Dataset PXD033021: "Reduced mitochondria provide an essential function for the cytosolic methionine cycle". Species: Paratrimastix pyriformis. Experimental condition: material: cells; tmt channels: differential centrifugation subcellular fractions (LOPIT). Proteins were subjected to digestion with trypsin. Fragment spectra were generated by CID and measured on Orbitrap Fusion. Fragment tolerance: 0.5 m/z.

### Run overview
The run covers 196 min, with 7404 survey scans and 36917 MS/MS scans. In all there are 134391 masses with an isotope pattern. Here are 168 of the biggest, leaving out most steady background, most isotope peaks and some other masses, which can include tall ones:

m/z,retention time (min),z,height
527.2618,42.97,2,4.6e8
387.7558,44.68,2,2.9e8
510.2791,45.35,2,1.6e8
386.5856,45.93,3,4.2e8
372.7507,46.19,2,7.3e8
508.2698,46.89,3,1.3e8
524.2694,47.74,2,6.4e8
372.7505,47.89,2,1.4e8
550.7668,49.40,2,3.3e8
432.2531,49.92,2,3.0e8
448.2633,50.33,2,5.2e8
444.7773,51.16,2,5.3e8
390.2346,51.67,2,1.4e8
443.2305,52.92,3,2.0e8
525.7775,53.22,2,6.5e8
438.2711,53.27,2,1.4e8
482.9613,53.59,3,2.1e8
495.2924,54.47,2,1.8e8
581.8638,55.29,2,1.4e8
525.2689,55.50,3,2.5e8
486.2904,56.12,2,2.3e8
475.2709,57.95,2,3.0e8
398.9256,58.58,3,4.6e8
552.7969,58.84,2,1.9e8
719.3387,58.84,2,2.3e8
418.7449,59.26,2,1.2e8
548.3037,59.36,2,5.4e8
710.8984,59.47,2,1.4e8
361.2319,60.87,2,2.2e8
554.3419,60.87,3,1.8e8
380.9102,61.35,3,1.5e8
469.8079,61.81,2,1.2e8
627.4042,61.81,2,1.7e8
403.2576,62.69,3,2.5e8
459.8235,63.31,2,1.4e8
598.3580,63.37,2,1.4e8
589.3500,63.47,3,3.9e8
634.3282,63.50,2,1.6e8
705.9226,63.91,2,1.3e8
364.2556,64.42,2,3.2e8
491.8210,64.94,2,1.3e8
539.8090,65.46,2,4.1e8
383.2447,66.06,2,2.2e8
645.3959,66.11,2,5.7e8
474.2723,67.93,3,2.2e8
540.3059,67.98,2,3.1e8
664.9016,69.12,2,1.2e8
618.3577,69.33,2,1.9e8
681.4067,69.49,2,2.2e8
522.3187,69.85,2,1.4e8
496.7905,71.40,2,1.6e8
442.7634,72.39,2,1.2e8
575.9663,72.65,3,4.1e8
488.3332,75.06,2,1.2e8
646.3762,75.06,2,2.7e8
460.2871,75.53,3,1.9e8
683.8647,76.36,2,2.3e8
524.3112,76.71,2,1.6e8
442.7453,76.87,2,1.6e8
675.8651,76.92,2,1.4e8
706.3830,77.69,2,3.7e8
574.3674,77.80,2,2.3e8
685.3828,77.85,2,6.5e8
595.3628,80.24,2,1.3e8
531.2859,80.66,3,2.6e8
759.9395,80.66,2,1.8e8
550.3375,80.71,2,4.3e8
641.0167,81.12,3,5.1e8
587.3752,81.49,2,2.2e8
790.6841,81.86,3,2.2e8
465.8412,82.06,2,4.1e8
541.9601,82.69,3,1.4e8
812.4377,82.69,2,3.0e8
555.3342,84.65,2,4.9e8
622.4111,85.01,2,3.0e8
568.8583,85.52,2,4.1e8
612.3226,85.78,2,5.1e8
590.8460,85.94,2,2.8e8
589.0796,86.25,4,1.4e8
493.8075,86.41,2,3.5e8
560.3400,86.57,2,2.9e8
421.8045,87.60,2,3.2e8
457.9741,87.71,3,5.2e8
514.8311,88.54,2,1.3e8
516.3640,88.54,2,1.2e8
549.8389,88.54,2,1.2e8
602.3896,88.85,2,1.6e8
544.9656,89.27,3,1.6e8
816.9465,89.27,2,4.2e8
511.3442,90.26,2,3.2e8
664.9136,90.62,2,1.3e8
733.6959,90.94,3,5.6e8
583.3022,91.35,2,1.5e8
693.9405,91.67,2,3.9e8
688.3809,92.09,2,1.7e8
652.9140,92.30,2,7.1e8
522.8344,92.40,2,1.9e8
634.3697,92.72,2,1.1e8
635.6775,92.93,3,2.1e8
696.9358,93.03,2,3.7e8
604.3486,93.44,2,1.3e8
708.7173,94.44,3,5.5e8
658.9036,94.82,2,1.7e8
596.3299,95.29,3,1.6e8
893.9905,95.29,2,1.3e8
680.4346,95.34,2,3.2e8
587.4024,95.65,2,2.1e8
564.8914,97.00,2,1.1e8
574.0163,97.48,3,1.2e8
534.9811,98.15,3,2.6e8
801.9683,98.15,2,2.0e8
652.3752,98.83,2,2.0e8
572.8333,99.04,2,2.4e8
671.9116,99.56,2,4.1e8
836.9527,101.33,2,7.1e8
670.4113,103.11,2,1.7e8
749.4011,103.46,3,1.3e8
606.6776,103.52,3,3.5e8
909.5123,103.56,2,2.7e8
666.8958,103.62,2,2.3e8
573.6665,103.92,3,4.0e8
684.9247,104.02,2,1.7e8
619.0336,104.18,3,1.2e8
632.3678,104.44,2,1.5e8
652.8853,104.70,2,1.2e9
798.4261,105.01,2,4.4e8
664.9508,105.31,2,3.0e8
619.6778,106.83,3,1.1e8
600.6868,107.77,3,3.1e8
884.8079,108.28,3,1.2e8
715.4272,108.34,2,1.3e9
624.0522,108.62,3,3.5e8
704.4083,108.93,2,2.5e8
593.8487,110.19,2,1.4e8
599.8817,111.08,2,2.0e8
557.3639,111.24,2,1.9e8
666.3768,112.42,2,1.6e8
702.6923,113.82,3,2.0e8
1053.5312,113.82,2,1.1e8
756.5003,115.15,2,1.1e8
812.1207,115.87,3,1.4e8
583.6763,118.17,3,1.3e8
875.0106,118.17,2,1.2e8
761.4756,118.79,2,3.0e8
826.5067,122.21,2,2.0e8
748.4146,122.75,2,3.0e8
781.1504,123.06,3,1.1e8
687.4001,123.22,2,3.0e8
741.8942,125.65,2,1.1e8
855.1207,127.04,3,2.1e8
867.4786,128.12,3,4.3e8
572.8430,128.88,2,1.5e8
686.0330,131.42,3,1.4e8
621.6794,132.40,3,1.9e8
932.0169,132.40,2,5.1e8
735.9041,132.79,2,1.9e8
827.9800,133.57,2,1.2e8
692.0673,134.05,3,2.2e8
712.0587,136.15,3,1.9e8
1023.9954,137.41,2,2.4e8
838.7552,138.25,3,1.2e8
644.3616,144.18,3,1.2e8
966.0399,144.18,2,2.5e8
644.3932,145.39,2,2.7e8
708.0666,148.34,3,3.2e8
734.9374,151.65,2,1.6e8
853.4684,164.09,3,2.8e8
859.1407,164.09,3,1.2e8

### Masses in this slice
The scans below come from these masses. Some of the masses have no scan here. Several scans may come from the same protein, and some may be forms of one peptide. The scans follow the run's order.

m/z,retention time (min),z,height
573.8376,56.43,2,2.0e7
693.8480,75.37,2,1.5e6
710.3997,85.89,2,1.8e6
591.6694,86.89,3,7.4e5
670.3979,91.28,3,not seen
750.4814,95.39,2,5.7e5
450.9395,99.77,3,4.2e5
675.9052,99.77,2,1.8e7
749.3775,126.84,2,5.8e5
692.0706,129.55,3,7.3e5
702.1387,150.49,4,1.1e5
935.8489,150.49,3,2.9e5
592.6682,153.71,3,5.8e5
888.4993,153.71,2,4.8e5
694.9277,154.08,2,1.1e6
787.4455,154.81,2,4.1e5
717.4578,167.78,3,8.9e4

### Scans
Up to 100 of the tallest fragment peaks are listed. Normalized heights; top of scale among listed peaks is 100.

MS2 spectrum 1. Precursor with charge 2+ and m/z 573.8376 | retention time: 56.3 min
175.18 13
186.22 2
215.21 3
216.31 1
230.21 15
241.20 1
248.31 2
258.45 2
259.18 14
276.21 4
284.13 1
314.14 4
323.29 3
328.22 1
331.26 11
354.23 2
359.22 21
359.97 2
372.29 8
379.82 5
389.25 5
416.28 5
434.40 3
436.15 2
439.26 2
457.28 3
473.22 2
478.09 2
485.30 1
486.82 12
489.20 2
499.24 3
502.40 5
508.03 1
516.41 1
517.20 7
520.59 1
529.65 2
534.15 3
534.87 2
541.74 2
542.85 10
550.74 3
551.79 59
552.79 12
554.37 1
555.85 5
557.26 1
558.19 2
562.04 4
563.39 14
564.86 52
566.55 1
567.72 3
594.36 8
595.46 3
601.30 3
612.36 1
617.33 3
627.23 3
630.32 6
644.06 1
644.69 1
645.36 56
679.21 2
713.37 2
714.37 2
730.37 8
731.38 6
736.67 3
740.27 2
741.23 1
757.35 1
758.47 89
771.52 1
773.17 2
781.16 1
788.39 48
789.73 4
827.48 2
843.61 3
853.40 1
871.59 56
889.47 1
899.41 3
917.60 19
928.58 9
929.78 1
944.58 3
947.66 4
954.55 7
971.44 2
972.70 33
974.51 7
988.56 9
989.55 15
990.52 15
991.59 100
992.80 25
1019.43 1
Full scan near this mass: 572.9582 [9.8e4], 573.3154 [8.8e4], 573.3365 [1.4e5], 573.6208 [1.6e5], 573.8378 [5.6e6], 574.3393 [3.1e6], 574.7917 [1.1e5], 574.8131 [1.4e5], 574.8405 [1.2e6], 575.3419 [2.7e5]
Call: [TMT6plex]-EGTQIITR
ID confidence: 99%
Source protein: Proteasome subunit beta (PAPYR_9917, A0ABQ8U765)
Ions assigned:
* 175.18 = y1
* 259.18 = y2-NH3
* 276.21 = y2
* 331.26 = a1
* 359.22 = b1
* 372.29 = y3-NH3
* 389.25 = y3
* 416.28 = b2
* 499.24 = b3-H2O
* 502.40 = y4
* 517.20 = b3
* 564.86 = prec-H2O(2+)
* 645.36 = b4
* 758.47 = b5
* 788.39 = y7
* 871.59 = b6
* 944.58 = a7
* 954.55 = b7-H2O
* 972.70 = b7

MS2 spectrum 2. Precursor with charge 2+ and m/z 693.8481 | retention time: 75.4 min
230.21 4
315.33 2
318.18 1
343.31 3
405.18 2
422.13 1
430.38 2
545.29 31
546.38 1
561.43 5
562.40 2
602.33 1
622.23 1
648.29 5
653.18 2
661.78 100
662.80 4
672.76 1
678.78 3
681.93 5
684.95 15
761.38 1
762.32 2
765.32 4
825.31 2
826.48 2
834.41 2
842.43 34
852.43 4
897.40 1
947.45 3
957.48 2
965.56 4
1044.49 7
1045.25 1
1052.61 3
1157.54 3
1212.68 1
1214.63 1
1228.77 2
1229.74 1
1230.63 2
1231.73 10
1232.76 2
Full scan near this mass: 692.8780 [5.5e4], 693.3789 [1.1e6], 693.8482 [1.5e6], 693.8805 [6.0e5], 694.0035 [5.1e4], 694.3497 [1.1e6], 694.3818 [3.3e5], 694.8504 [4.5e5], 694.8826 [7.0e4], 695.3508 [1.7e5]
Call: [TMT6plex]-LSN[Deamidated]GYSISC[Carbamidomethyl]R
ID confidence: 99%
Source protein: Proteasome subunit beta (PAPYR_9917, A0ABQ8U765)
Ions assigned:
* 315.33 = a1
* 343.31 = b1
* 405.18 = y3-NH3
* 545.29 = b3
* 546.38 = b3 iso1
* 602.33 = b4
* 684.95 = prec-H2O(2+)
* 765.32 = b5
* 825.31 = y7-NH3
* 842.43 = y7
* 852.43 = b6
* 947.45 = b7-H2O
* 957.48 = y8
* 965.56 = b7
* 1044.49 = y9
* 1052.61 = b8

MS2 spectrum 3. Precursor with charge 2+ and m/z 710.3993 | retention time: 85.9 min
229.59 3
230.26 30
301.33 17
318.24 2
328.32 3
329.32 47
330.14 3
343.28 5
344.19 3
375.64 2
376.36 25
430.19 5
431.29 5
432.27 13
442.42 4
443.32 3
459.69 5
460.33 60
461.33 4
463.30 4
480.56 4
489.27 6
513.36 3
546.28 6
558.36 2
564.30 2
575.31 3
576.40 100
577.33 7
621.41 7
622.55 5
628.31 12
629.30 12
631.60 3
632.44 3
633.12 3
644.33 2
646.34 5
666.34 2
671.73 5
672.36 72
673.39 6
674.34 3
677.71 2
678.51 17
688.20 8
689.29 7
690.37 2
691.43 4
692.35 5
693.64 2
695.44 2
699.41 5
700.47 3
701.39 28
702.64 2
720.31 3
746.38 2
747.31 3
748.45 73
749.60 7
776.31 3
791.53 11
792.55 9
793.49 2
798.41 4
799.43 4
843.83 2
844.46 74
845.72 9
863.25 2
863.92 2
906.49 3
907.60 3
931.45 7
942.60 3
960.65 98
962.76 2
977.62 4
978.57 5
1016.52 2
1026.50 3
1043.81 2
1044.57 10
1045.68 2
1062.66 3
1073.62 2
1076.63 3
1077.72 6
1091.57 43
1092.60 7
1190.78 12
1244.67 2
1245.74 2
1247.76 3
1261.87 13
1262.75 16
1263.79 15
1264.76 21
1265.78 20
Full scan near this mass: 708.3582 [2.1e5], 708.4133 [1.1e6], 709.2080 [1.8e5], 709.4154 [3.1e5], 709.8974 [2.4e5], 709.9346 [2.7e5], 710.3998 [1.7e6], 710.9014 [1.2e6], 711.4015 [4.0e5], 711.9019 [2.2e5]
Call: [TMT6plex]-VMPDGDSIK[TMT6plex]
ID confidence: 99%
Source protein: Uncharacterized protein (PAPYR_9237, A0ABQ8U8W0)
Ions assigned:
* 301.33 = a1
* 329.32 = b1
* 376.36 = y1
* 432.27 = a2 or y6(2+)
* 460.33 = b2
* 461.33 = b2 iso1
* 546.28 = y8(2+)
* 576.40 = y3
* 577.33 = y3 iso1
* 672.36 = b4
* 691.43 = y4
* 748.45 = y5
* 749.60 = y5 iso1
* 844.46 = b6
* 931.45 = b7
* 942.60 = y7-H2O
* 960.65 = y7
* 1026.50 = b8-H2O
* 1044.57 = b8
* 1045.68 = b8 iso1
* 1073.62 = y8-H2O
* 1091.57 = y8
* 1092.60 = y8 iso1

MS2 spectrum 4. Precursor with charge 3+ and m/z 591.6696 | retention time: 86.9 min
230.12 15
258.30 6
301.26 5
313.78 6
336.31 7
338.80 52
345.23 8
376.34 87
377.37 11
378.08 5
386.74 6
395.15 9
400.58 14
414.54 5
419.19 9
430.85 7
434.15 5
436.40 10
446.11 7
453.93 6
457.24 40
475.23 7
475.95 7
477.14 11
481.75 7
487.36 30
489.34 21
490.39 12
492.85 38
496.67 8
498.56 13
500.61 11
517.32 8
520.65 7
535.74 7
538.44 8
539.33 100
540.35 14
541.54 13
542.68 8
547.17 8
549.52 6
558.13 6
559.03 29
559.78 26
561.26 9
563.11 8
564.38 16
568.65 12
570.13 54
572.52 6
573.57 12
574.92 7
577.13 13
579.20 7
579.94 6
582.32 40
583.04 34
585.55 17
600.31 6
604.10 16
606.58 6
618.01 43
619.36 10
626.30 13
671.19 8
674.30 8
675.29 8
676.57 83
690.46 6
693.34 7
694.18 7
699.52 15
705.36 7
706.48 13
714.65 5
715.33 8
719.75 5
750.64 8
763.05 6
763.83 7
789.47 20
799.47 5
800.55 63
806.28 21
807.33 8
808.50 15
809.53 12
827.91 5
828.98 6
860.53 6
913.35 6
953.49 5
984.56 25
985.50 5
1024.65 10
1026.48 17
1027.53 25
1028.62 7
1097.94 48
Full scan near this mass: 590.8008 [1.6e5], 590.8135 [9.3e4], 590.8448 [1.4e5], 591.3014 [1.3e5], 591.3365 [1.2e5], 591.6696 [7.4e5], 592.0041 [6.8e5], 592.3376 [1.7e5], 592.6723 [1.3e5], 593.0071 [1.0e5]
Call: [TMT6plex]-DTPGAELALHYK[TMT6plex]
ID confidence: 99%
Source protein: non-specific serine/threonine protein kinase (PAPYR_9255, A0ABQ8U8W4)
Ions assigned:
* 338.80 = y3(2+)
* 345.23 = b1
* 376.34 = y1
* 377.37 = y1 iso1
* 457.24 = b7(2+)
* 477.14 = y11(3+)
* 487.36 = y6(2+)
* 492.85 = b8(2+)
* 539.33 = y2
* 540.35 = y2 iso1
* 549.52 = b9(2+)
* 582.32 = b4-H2O
* 600.31 = b4
* 618.01 = b10(2+)
* 676.57 = y3
* 699.52 = b11(2+)
* 715.33 = y11(2+)
* 789.47 = y4
* 800.55 = b6
* 860.53 = y5
* 984.56 = b8
* 985.50 = b8 iso1

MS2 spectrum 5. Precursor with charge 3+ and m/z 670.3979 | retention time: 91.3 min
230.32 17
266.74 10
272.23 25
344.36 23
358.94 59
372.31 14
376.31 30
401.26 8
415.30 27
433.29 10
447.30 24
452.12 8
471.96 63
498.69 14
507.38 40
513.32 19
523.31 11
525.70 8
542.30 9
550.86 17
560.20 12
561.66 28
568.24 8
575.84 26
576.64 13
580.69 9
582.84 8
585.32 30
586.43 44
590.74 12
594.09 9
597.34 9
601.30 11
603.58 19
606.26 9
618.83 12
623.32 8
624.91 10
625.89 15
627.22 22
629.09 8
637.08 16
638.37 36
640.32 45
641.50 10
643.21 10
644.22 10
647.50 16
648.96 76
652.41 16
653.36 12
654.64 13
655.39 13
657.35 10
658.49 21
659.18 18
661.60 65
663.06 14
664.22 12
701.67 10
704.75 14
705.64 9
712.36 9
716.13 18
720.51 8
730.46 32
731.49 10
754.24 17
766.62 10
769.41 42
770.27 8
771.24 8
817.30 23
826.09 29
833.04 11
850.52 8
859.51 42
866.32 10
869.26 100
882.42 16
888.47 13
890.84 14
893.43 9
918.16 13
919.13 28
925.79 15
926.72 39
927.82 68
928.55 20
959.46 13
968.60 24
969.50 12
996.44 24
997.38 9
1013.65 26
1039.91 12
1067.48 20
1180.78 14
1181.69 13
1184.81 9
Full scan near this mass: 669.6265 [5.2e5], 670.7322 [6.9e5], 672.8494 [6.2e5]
Call: [TMT6plex]-K[TMT6plex]EILAHEEELLAR
ID confidence: 99%
Source protein: Ribosome biogenesis protein NOP53 (PAPYR_3600, A0ABQ8UM05)
Ions assigned:
* 358.94 = b2(2+) or y3
* 415.30 = b3(2+)
* 471.96 = b4(2+)
* 498.69 = y8(2+)
* 507.38 = b5(2+)
* 575.84 = b6(2+)
* 590.74 = y10(2+)
* 601.30 = y5
* 640.32 = b7(2+)
* 647.50 = y11(2+)
* 730.46 = y6
* 731.49 = y6 iso1
* 769.41 = b9(2+)
* 826.09 = b10(2+)
* 859.51 = y7
* 882.42 = b11(2+)
* 918.16 = b12(2+)
* 996.44 = y8
* 997.38 = y8 iso1
* 1013.65 = b5
* 1067.48 = y9

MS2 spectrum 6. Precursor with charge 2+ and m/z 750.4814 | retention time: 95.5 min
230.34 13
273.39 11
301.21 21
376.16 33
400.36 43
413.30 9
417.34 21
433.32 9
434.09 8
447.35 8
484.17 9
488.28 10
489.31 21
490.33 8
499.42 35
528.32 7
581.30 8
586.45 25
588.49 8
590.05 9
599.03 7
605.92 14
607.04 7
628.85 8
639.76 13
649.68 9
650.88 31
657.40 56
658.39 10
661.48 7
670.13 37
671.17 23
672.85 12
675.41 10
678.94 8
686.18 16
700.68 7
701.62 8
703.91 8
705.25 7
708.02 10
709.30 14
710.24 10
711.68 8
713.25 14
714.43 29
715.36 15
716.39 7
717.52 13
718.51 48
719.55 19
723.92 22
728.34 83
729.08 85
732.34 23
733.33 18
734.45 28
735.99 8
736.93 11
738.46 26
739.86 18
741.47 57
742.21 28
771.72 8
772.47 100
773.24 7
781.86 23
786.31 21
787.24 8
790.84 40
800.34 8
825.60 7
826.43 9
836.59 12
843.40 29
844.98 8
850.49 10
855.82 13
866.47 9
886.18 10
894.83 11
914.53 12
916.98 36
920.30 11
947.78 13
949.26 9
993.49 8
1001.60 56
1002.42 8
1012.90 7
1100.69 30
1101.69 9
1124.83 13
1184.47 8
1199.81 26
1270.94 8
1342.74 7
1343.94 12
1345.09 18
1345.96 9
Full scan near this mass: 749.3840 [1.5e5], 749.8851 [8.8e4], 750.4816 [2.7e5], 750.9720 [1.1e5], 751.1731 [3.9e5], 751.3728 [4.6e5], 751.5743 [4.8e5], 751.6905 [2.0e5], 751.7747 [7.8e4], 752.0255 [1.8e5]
Call: [TMT6plex]-AVVSAAPSVLK[TMT6plex]
ID confidence: 99%
Source protein: F-box domain-containing protein (PAPYR_6359, A0ABQ8UJT2)
Ions assigned:
* 273.39 = a1
* 301.21 = b1
* 376.16 = y1
* 400.36 = b2
* 489.31 = y2
* 490.33 = y2 iso1
* 499.42 = b3
* 586.45 = b4
* 588.49 = y3
* 657.40 = b5
* 658.39 = b5 iso1
* 675.41 = y4
* 728.34 = b6
* 741.47 = prec-H2O(2+)
* 772.47 = y5
* 843.40 = y6
* 914.53 = y7
* 993.49 = b9-H2O
* 1001.60 = y8
* 1002.42 = y8 iso1
* 1100.69 = y9
* 1101.69 = y9 iso1
* 1124.83 = b10
* 1199.81 = y10

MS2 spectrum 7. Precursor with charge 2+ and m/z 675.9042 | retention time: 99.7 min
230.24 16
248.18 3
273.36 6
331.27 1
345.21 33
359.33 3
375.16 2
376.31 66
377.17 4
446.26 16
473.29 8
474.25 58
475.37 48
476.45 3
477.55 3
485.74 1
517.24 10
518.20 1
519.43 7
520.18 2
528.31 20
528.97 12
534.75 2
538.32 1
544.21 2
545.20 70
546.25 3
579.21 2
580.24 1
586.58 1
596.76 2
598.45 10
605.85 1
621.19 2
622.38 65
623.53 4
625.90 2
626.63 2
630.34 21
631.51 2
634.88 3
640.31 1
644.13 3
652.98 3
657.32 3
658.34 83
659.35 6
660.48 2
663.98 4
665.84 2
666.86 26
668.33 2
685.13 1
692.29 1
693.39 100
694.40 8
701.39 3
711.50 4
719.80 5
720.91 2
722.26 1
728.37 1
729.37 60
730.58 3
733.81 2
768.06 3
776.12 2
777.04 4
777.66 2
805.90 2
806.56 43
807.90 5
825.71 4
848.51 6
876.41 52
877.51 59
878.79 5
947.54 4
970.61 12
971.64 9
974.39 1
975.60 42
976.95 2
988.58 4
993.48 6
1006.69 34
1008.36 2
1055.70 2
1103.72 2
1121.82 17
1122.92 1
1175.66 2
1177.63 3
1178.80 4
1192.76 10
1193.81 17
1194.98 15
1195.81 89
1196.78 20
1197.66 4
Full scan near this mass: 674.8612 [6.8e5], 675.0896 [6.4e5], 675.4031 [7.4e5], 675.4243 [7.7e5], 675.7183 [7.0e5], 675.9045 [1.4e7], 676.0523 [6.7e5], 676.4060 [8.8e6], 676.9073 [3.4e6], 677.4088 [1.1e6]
Call: [TMT6plex]-DEAIAFVK[TMT6plex]
ID confidence: 99%
Source protein: Proteasome subunit beta (PAPYR_9917, A0ABQ8U765)
Ions assigned:
* 345.21 = b1
* 359.33 = y1-NH3
* 376.31 = y1
* 377.17 = y1 iso1
* 446.26 = a2
* 474.25 = b2
* 475.37 = y2
* 476.45 = y2 iso1
* 517.24 = a3
* 545.20 = b3
* 546.25 = b3 iso1
* 622.38 = y3
* 623.53 = y3 iso1
* 630.34 = a4
* 658.34 = b4
* 659.35 = b4 iso1
* 666.86 = prec-H2O(2+)
* 693.39 = y4
* 694.40 = y4 iso1
* 701.39 = a5
* 711.50 = b5-H2O
* 729.37 = b5
* 806.56 = y5
* 848.51 = a6
* 876.41 = b6
* 877.51 = y6
* 947.54 = a7
* 975.60 = b7
* 988.58 = y7-H2O
* 1006.69 = y7

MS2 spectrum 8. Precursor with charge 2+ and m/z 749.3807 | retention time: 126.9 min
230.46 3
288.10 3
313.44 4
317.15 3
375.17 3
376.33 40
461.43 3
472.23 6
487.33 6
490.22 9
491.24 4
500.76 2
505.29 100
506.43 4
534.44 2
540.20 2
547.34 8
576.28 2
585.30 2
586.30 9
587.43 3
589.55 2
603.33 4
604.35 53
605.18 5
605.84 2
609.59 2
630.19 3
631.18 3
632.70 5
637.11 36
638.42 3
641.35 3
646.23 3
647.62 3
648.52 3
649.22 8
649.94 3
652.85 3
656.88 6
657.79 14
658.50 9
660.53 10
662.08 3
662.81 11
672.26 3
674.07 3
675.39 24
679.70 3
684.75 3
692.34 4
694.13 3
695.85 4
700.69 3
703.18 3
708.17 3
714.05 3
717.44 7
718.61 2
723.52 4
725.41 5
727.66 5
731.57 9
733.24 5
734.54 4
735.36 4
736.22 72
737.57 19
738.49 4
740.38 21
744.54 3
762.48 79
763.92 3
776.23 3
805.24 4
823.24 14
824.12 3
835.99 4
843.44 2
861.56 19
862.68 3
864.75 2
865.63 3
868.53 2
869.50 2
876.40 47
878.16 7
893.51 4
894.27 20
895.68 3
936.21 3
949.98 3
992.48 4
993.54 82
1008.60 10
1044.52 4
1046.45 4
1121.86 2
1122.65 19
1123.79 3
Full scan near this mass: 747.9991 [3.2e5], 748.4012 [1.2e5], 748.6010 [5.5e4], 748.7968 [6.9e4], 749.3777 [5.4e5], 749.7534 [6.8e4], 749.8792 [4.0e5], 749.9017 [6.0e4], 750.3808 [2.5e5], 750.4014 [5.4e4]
Call: [Acetyl]-MNSDFVSAVEK[TMT6plex]
ID confidence: 99%
Source protein: F-box domain-containing protein (PAPYR_6359, A0ABQ8UJT2)
Ions assigned:
* 288.10 = b2
* 375.17 = b3
* 376.33 = y1
* 472.23 = b4-H2O
* 487.33 = y2-H2O
* 490.22 = b4
* 491.24 = b4 iso1
* 505.29 = y2
* 506.43 = y2 iso1
* 586.30 = y3-H2O
* 604.35 = y3
* 605.18 = y3 iso1
* 637.11 = b5
* 658.50 = y4-NH3
* 662.81 = y10(2+)
* 675.39 = y4
* 736.22 = b6
* 740.38 = prec-H2O(2+)
* 762.48 = y5
* 805.24 = b7-H2O
* 823.24 = b7
* 824.12 = b7 iso1
* 861.56 = y6
* 862.68 = y6 iso1
* 876.40 = b8-H2O
* 894.27 = b8
* 993.54 = b9
* 1008.60 = y7
* 1122.65 = b10

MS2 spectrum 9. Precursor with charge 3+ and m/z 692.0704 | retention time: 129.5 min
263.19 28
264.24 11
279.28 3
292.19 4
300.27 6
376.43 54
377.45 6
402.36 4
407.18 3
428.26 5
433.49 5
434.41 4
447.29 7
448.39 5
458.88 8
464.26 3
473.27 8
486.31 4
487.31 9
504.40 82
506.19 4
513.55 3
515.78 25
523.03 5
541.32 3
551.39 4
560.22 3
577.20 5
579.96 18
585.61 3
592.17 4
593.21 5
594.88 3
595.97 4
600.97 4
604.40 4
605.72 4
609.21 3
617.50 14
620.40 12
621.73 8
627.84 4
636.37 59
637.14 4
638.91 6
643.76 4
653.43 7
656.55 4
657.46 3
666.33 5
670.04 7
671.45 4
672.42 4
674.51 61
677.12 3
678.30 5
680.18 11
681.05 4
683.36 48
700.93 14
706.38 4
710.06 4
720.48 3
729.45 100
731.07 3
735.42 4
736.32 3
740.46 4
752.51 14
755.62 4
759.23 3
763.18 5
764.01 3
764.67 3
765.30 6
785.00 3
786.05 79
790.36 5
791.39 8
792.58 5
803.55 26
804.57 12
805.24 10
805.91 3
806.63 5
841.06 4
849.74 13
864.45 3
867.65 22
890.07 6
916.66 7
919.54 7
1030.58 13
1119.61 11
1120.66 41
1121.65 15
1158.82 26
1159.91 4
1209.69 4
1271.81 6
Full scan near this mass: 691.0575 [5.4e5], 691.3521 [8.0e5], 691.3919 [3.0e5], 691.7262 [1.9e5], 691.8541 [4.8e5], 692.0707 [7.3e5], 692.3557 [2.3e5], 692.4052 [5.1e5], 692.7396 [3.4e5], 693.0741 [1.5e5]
Call: [TMT6plex]-PLNVVDYQIEGLQK[TMT6plex]
ID confidence: 99%
Source protein: Ribosome biogenesis protein NOP53 (PAPYR_3600, A0ABQ8UM05)
Ions assigned:
* 376.43 = y1
* 377.45 = y1 iso1
* 487.31 = y2-NH3
* 504.40 = y2
* 515.78 = b7(2+)
* 523.03 = y7(2+)
* 579.96 = b8(2+)
* 604.40 = y8(2+)
* 617.50 = y3
* 636.37 = b9(2+)
* 653.43 = b4
* 674.51 = y4
* 700.93 = b10(2+)
* 729.45 = b11(2+)
* 752.51 = b5
* 786.05 = b12(2+)
* 803.55 = y5
* 804.57 = y5 iso1
* 867.65 = b6
* 916.66 = y6
* 1030.58 = b7
* 1158.82 = b8
* 1159.91 = b8 iso1
* 1271.81 = b9

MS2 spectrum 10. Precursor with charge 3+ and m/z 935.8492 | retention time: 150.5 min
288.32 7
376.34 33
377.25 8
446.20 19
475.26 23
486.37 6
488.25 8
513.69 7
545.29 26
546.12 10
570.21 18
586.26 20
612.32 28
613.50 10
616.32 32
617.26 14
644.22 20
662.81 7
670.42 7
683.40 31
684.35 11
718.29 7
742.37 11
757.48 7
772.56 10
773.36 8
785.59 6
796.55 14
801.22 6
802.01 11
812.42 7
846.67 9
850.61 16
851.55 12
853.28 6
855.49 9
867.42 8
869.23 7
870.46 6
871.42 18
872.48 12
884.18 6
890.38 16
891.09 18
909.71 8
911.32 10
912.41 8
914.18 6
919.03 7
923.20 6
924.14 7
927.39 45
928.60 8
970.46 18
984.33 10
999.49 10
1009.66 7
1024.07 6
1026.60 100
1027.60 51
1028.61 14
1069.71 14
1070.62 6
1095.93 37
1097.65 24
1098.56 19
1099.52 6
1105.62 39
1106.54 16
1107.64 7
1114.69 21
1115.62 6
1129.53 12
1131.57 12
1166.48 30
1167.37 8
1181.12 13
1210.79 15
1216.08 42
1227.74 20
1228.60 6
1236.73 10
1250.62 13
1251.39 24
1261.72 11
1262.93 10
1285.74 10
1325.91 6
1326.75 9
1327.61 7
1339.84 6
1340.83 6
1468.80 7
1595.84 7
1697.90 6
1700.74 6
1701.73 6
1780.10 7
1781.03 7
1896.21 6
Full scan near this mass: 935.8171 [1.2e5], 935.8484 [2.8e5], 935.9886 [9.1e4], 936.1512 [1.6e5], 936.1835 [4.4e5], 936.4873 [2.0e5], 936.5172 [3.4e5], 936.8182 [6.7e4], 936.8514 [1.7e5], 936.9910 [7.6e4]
Call: [TMT6plex]-TDVAPVDVPLTEELADDLAHVK[TMT6plex]
ID confidence: 99%
Source protein: Ribosome biogenesis protein NOP53 (PAPYR_3600, A0ABQ8UM05)
Ions assigned:
* 376.34 = y1
* 377.25 = y1 iso1
* 446.20 = b2
* 475.26 = y2
* 545.29 = b3
* 546.12 = b3 iso1
* 612.32 = y3
* 613.50 = y3 iso1
* 616.32 = b4
* 617.26 = b4 iso1
* 670.42 = y10(2+)
* 683.40 = y4
* 684.35 = y4 iso1
* 785.59 = y12(2+)
* 796.55 = y5
* 812.42 = b6
* 890.38 = y14(2+) or b15(2+)
* 911.32 = y6
* 927.39 = b7
* 1026.60 = y7 or b8
* 1095.93 = y18(2+)
* 1097.65 = y8 or b19(2+)
* 1105.62 = b9-H2O
* 1106.54 = b9-H2O iso1
* 1131.57 = y19(2+)
* 1166.48 = b20(2+)
* 1181.12 = y20(2+)
* 1210.79 = y9
* 1216.08 = b21(2+)
* 1236.73 = b10
* 1339.84 = y10
* 1340.83 = y10 iso1
* 1468.80 = y11
* 1595.84 = b13

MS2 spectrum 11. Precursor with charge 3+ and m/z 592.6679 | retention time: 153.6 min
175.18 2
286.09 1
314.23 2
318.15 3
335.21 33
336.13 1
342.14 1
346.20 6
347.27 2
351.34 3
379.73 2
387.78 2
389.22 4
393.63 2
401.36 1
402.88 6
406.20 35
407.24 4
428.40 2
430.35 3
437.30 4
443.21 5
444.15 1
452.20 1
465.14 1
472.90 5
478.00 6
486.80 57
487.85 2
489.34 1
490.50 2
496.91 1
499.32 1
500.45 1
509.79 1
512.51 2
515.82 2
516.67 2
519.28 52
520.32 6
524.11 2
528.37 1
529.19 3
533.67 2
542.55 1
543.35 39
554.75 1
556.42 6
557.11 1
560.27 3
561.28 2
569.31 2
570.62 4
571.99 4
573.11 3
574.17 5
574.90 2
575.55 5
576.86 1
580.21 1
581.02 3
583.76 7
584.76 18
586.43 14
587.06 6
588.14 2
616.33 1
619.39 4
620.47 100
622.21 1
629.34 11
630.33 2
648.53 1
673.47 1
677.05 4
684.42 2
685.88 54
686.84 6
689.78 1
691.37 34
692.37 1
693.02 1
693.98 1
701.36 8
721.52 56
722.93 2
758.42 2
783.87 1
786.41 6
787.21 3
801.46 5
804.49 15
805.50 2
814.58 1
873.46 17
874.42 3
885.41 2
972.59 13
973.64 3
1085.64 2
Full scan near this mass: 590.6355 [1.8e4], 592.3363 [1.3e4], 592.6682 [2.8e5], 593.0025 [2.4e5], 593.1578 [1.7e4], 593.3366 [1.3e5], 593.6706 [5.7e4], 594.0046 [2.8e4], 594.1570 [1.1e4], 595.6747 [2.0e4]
Call: [TMT6plex]-SLGTLGDVLTAIAC[Carbamidomethyl]R
ID confidence: 99%
Source protein: Kinesin motor domain-containing protein (PAPYR_12844, A0ABQ8U5L3)
Ions assigned:
* 318.15 = y2-NH3
* 335.21 = y2
* 346.20 = y6(2+)
* 389.22 = y3-NH3
* 402.88 = y7(2+)
* 406.20 = y3
* 407.24 = y3 iso1
* 428.40 = b7-H2O(2+)
* 430.35 = b2
* 437.30 = b7(2+)
* 486.80 = b8(2+)
* 519.28 = y4
* 520.32 = y4 iso1
* 543.35 = b9(2+)
* 584.76 = b10-H2O(2+)
* 620.47 = b11-H2O(2+)
* 629.34 = b11(2+)
* 677.05 = b12-H2O(2+)
* 685.88 = b12(2+)
* 691.37 = y6
* 692.37 = y6 iso1
* 701.36 = b5
* 721.52 = b13(2+)
* 786.41 = y7-H2O
* 801.46 = b14(2+)
* 804.49 = y7
* 805.50 = y7 iso1
* 873.46 = b7
* 874.42 = b7 iso1
* 972.59 = b8
* 973.64 = b8 iso1

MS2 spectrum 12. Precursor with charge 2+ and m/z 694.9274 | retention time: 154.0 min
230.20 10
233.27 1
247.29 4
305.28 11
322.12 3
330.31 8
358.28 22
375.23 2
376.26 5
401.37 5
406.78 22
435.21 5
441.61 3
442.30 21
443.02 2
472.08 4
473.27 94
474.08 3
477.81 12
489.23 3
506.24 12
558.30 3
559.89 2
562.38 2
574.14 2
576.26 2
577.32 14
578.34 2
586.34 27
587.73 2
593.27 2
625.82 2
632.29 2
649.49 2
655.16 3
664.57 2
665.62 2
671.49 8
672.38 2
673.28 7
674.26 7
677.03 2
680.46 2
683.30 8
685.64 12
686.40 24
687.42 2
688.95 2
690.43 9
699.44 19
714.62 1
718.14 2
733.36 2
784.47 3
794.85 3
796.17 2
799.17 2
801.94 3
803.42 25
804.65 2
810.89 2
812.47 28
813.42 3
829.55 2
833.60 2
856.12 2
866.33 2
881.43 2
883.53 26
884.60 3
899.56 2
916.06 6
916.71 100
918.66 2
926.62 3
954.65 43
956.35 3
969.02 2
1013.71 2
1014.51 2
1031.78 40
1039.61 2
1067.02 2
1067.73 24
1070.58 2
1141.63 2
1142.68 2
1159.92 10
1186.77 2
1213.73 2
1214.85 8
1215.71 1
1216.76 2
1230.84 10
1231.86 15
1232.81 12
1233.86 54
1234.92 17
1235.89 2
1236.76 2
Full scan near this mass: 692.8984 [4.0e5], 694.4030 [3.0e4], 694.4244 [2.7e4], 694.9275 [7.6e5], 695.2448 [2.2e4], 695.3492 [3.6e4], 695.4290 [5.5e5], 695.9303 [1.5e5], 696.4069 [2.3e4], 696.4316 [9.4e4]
Call: [TMT6plex]-QDLLLAALFR
ID confidence: 99%
Source protein: Regulatory-associated protein of mTOR (PAPYR_663, A0ABQ8V0Q0)
Ions assigned:
* 322.12 = y2
* 330.31 = a1
* 358.28 = b1
* 435.21 = y3
* 473.27 = b2
* 474.08 = b2 iso1
* 489.23 = y4-NH3
* 506.24 = y4
* 558.30 = a3
* 577.32 = y5
* 578.34 = y5 iso1
* 586.34 = b3
* 671.49 = a4
* 690.43 = y6
* 699.44 = b4
* 803.42 = y7
* 812.47 = b5
* 813.42 = b5 iso1
* 883.53 = b6
* 884.60 = b6 iso1
* 916.71 = y8
* 926.62 = a7
* 954.65 = b7
* 1031.78 = y9
* 1067.73 = b8
* 1214.85 = b9
* 1215.71 = b9 iso1

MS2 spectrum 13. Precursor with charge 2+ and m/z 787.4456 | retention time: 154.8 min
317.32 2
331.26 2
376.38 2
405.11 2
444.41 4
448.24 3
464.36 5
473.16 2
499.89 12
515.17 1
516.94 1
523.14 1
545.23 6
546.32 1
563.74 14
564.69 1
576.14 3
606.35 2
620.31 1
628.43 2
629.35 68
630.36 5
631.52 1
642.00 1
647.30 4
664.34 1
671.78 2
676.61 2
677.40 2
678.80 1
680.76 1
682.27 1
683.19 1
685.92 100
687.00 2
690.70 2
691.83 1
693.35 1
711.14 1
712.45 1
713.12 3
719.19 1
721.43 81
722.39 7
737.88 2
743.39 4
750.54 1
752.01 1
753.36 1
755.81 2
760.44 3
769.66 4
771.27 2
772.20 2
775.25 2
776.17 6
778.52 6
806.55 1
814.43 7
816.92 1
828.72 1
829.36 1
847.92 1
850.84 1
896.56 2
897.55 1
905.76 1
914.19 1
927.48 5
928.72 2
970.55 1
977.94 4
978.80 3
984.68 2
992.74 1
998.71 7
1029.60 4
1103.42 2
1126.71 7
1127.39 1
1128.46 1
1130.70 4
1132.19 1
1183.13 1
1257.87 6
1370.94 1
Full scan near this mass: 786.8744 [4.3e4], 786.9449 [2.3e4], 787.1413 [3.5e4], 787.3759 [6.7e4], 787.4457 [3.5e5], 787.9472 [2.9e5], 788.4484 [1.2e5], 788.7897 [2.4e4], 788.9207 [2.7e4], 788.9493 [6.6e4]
Call: [TMT6plex]-TITPTALAQMIAN
ID confidence: 90%
Source protein: Proteasome subunit beta (PAPYR_9917, A0ABQ8U765)
Ions assigned:
* 331.26 = b1
* 444.41 = b2
* 448.24 = y4
* 499.89 = b8(2+)
* 545.23 = b3
* 546.32 = b3 iso1
* 576.14 = y5
* 647.30 = y6
* 760.44 = y7
* 778.52 = prec-H2O(2+)
* 927.48 = b7
* 998.71 = b8
* 1029.60 = y10
* 1126.71 = b9
* 1130.70 = y11
* 1257.87 = b10

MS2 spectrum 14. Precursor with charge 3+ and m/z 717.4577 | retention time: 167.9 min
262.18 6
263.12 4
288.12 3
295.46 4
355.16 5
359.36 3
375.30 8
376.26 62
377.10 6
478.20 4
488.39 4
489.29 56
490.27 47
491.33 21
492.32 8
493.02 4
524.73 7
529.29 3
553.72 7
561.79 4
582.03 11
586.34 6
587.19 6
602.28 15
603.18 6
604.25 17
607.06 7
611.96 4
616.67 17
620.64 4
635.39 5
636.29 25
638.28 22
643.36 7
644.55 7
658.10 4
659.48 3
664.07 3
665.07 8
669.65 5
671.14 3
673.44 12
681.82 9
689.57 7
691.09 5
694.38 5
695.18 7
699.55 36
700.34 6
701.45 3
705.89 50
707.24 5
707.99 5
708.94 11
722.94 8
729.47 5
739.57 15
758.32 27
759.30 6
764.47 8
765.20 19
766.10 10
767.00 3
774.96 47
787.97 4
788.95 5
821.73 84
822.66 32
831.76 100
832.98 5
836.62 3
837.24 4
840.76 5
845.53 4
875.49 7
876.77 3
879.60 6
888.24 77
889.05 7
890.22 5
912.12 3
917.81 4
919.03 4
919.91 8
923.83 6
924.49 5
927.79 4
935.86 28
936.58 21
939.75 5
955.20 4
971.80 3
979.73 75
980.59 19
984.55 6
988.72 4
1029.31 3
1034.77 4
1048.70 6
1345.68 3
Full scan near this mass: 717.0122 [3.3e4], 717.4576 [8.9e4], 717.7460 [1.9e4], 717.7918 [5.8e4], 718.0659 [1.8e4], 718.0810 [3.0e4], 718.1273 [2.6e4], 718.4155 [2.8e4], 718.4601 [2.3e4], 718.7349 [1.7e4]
Call: [TMT6plex]-TLPAPLIIGGLSDAILK[TMT6plex]
ID confidence: 90%
Source protein: Uncharacterized protein (PAPYR_8244, A0ABQ8UB28)
Ions assigned:
* 376.26 = y1
* 377.10 = y1 iso1
* 489.29 = y2
* 582.03 = b10(2+)
* 602.28 = y3
* 603.18 = y3 iso1
* 638.28 = b11(2+)
* 665.07 = y11(2+)
* 673.44 = y4
* 681.82 = b12(2+)
* 739.57 = b13(2+)
* 774.96 = b14(2+)
* 831.76 = b15(2+)
* 875.49 = y6
* 888.24 = b16(2+)
* 988.72 = y7
* 1048.70 = b8

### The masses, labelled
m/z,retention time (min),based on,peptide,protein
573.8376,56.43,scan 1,[TMT6plex]-EGTQIITR,Proteasome subunit beta (A0ABQ8U765)
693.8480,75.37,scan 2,[TMT6plex]-LSN[Deamidated]GYSISC[Carbamidomethyl]R,Proteasome subunit beta (A0ABQ8U765)
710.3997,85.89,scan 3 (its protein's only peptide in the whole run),[TMT6plex]-VMPDGDSIK[TMT6plex],Uncharacterized protein (A0ABQ8U8W0) (rests on one peptide)
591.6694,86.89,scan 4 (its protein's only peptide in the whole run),[TMT6plex]-DTPGAELALHYK[TMT6plex],non-specific serine/threonine protein kinase (A0ABQ8U8W4) (rests on one peptide)
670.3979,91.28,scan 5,[TMT6plex]-K[TMT6plex]EILAHEEELLAR,Ribosome biogenesis protein NOP53 (A0ABQ8UM05)
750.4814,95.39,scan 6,[TMT6plex]-AVVSAAPSVLK[TMT6plex],F-box domain-containing protein (A0ABQ8UJT2)
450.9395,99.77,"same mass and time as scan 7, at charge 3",[TMT6plex]-DEAIAFVK[TMT6plex],Proteasome subunit beta (A0ABQ8U765)
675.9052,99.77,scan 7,[TMT6plex]-DEAIAFVK[TMT6plex],Proteasome subunit beta (A0ABQ8U765)
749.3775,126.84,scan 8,[Acetyl]-MNSDFVSAVEK[TMT6plex],F-box domain-containing protein (A0ABQ8UJT2)
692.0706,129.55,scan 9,[TMT6plex]-PLNVVDYQIEGLQK[TMT6plex],Ribosome biogenesis protein NOP53 (A0ABQ8UM05)
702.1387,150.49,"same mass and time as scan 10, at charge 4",[TMT6plex]-TDVAPVDVPLTEELADDLAHVK[TMT6plex],Ribosome biogenesis protein NOP53 (A0ABQ8UM05)
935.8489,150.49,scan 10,[TMT6plex]-TDVAPVDVPLTEELADDLAHVK[TMT6plex],Ribosome biogenesis protein NOP53 (A0ABQ8UM05)
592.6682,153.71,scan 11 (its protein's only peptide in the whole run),[TMT6plex]-SLGTLGDVLTAIAC[Carbamidomethyl]R,Kinesin motor domain-containing protein (A0ABQ8U5L3) (rests on one peptide)
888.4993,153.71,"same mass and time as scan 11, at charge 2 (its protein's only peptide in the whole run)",[TMT6plex]-SLGTLGDVLTAIAC[Carbamidomethyl]R,Kinesin motor domain-containing protein (A0ABQ8U5L3) (rests on one peptide)
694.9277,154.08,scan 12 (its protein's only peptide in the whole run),[TMT6plex]-QDLLLAALFR,Regulatory-associated protein of mTOR (A0ABQ8V0Q0) (rests on one peptide)
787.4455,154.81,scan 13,[TMT6plex]-TITPTALAQMIAN,Proteasome subunit beta (A0ABQ8U765)
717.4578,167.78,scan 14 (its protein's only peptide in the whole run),[TMT6plex]-TLPAPLIIGGLSDAILK[TMT6plex],Uncharacterized protein (A0ABQ8UB28) (rests on one peptide)

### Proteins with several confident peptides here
- Scans 1, 2, 7 and 13: 4 peptides of Proteasome subunit beta (PAPYR_9917, A0ABQ8U765). These scans cover residues 43-52, 96-108, 182-189 and 214-221 of its 234 residues.
- Scans 5, 9 and 10: 3 peptides of Ribosome biogenesis protein NOP53 (PAPYR_3600, A0ABQ8UM05). These scans cover residues 359-372, 443-455 and 475-496 of its 550 residues.
- Scans 6 and 8: 2 peptides of F-box domain-containing protein (PAPYR_6359, A0ABQ8UJT2). These scans cover residues 1-11 and 41-51 of its 345 residues.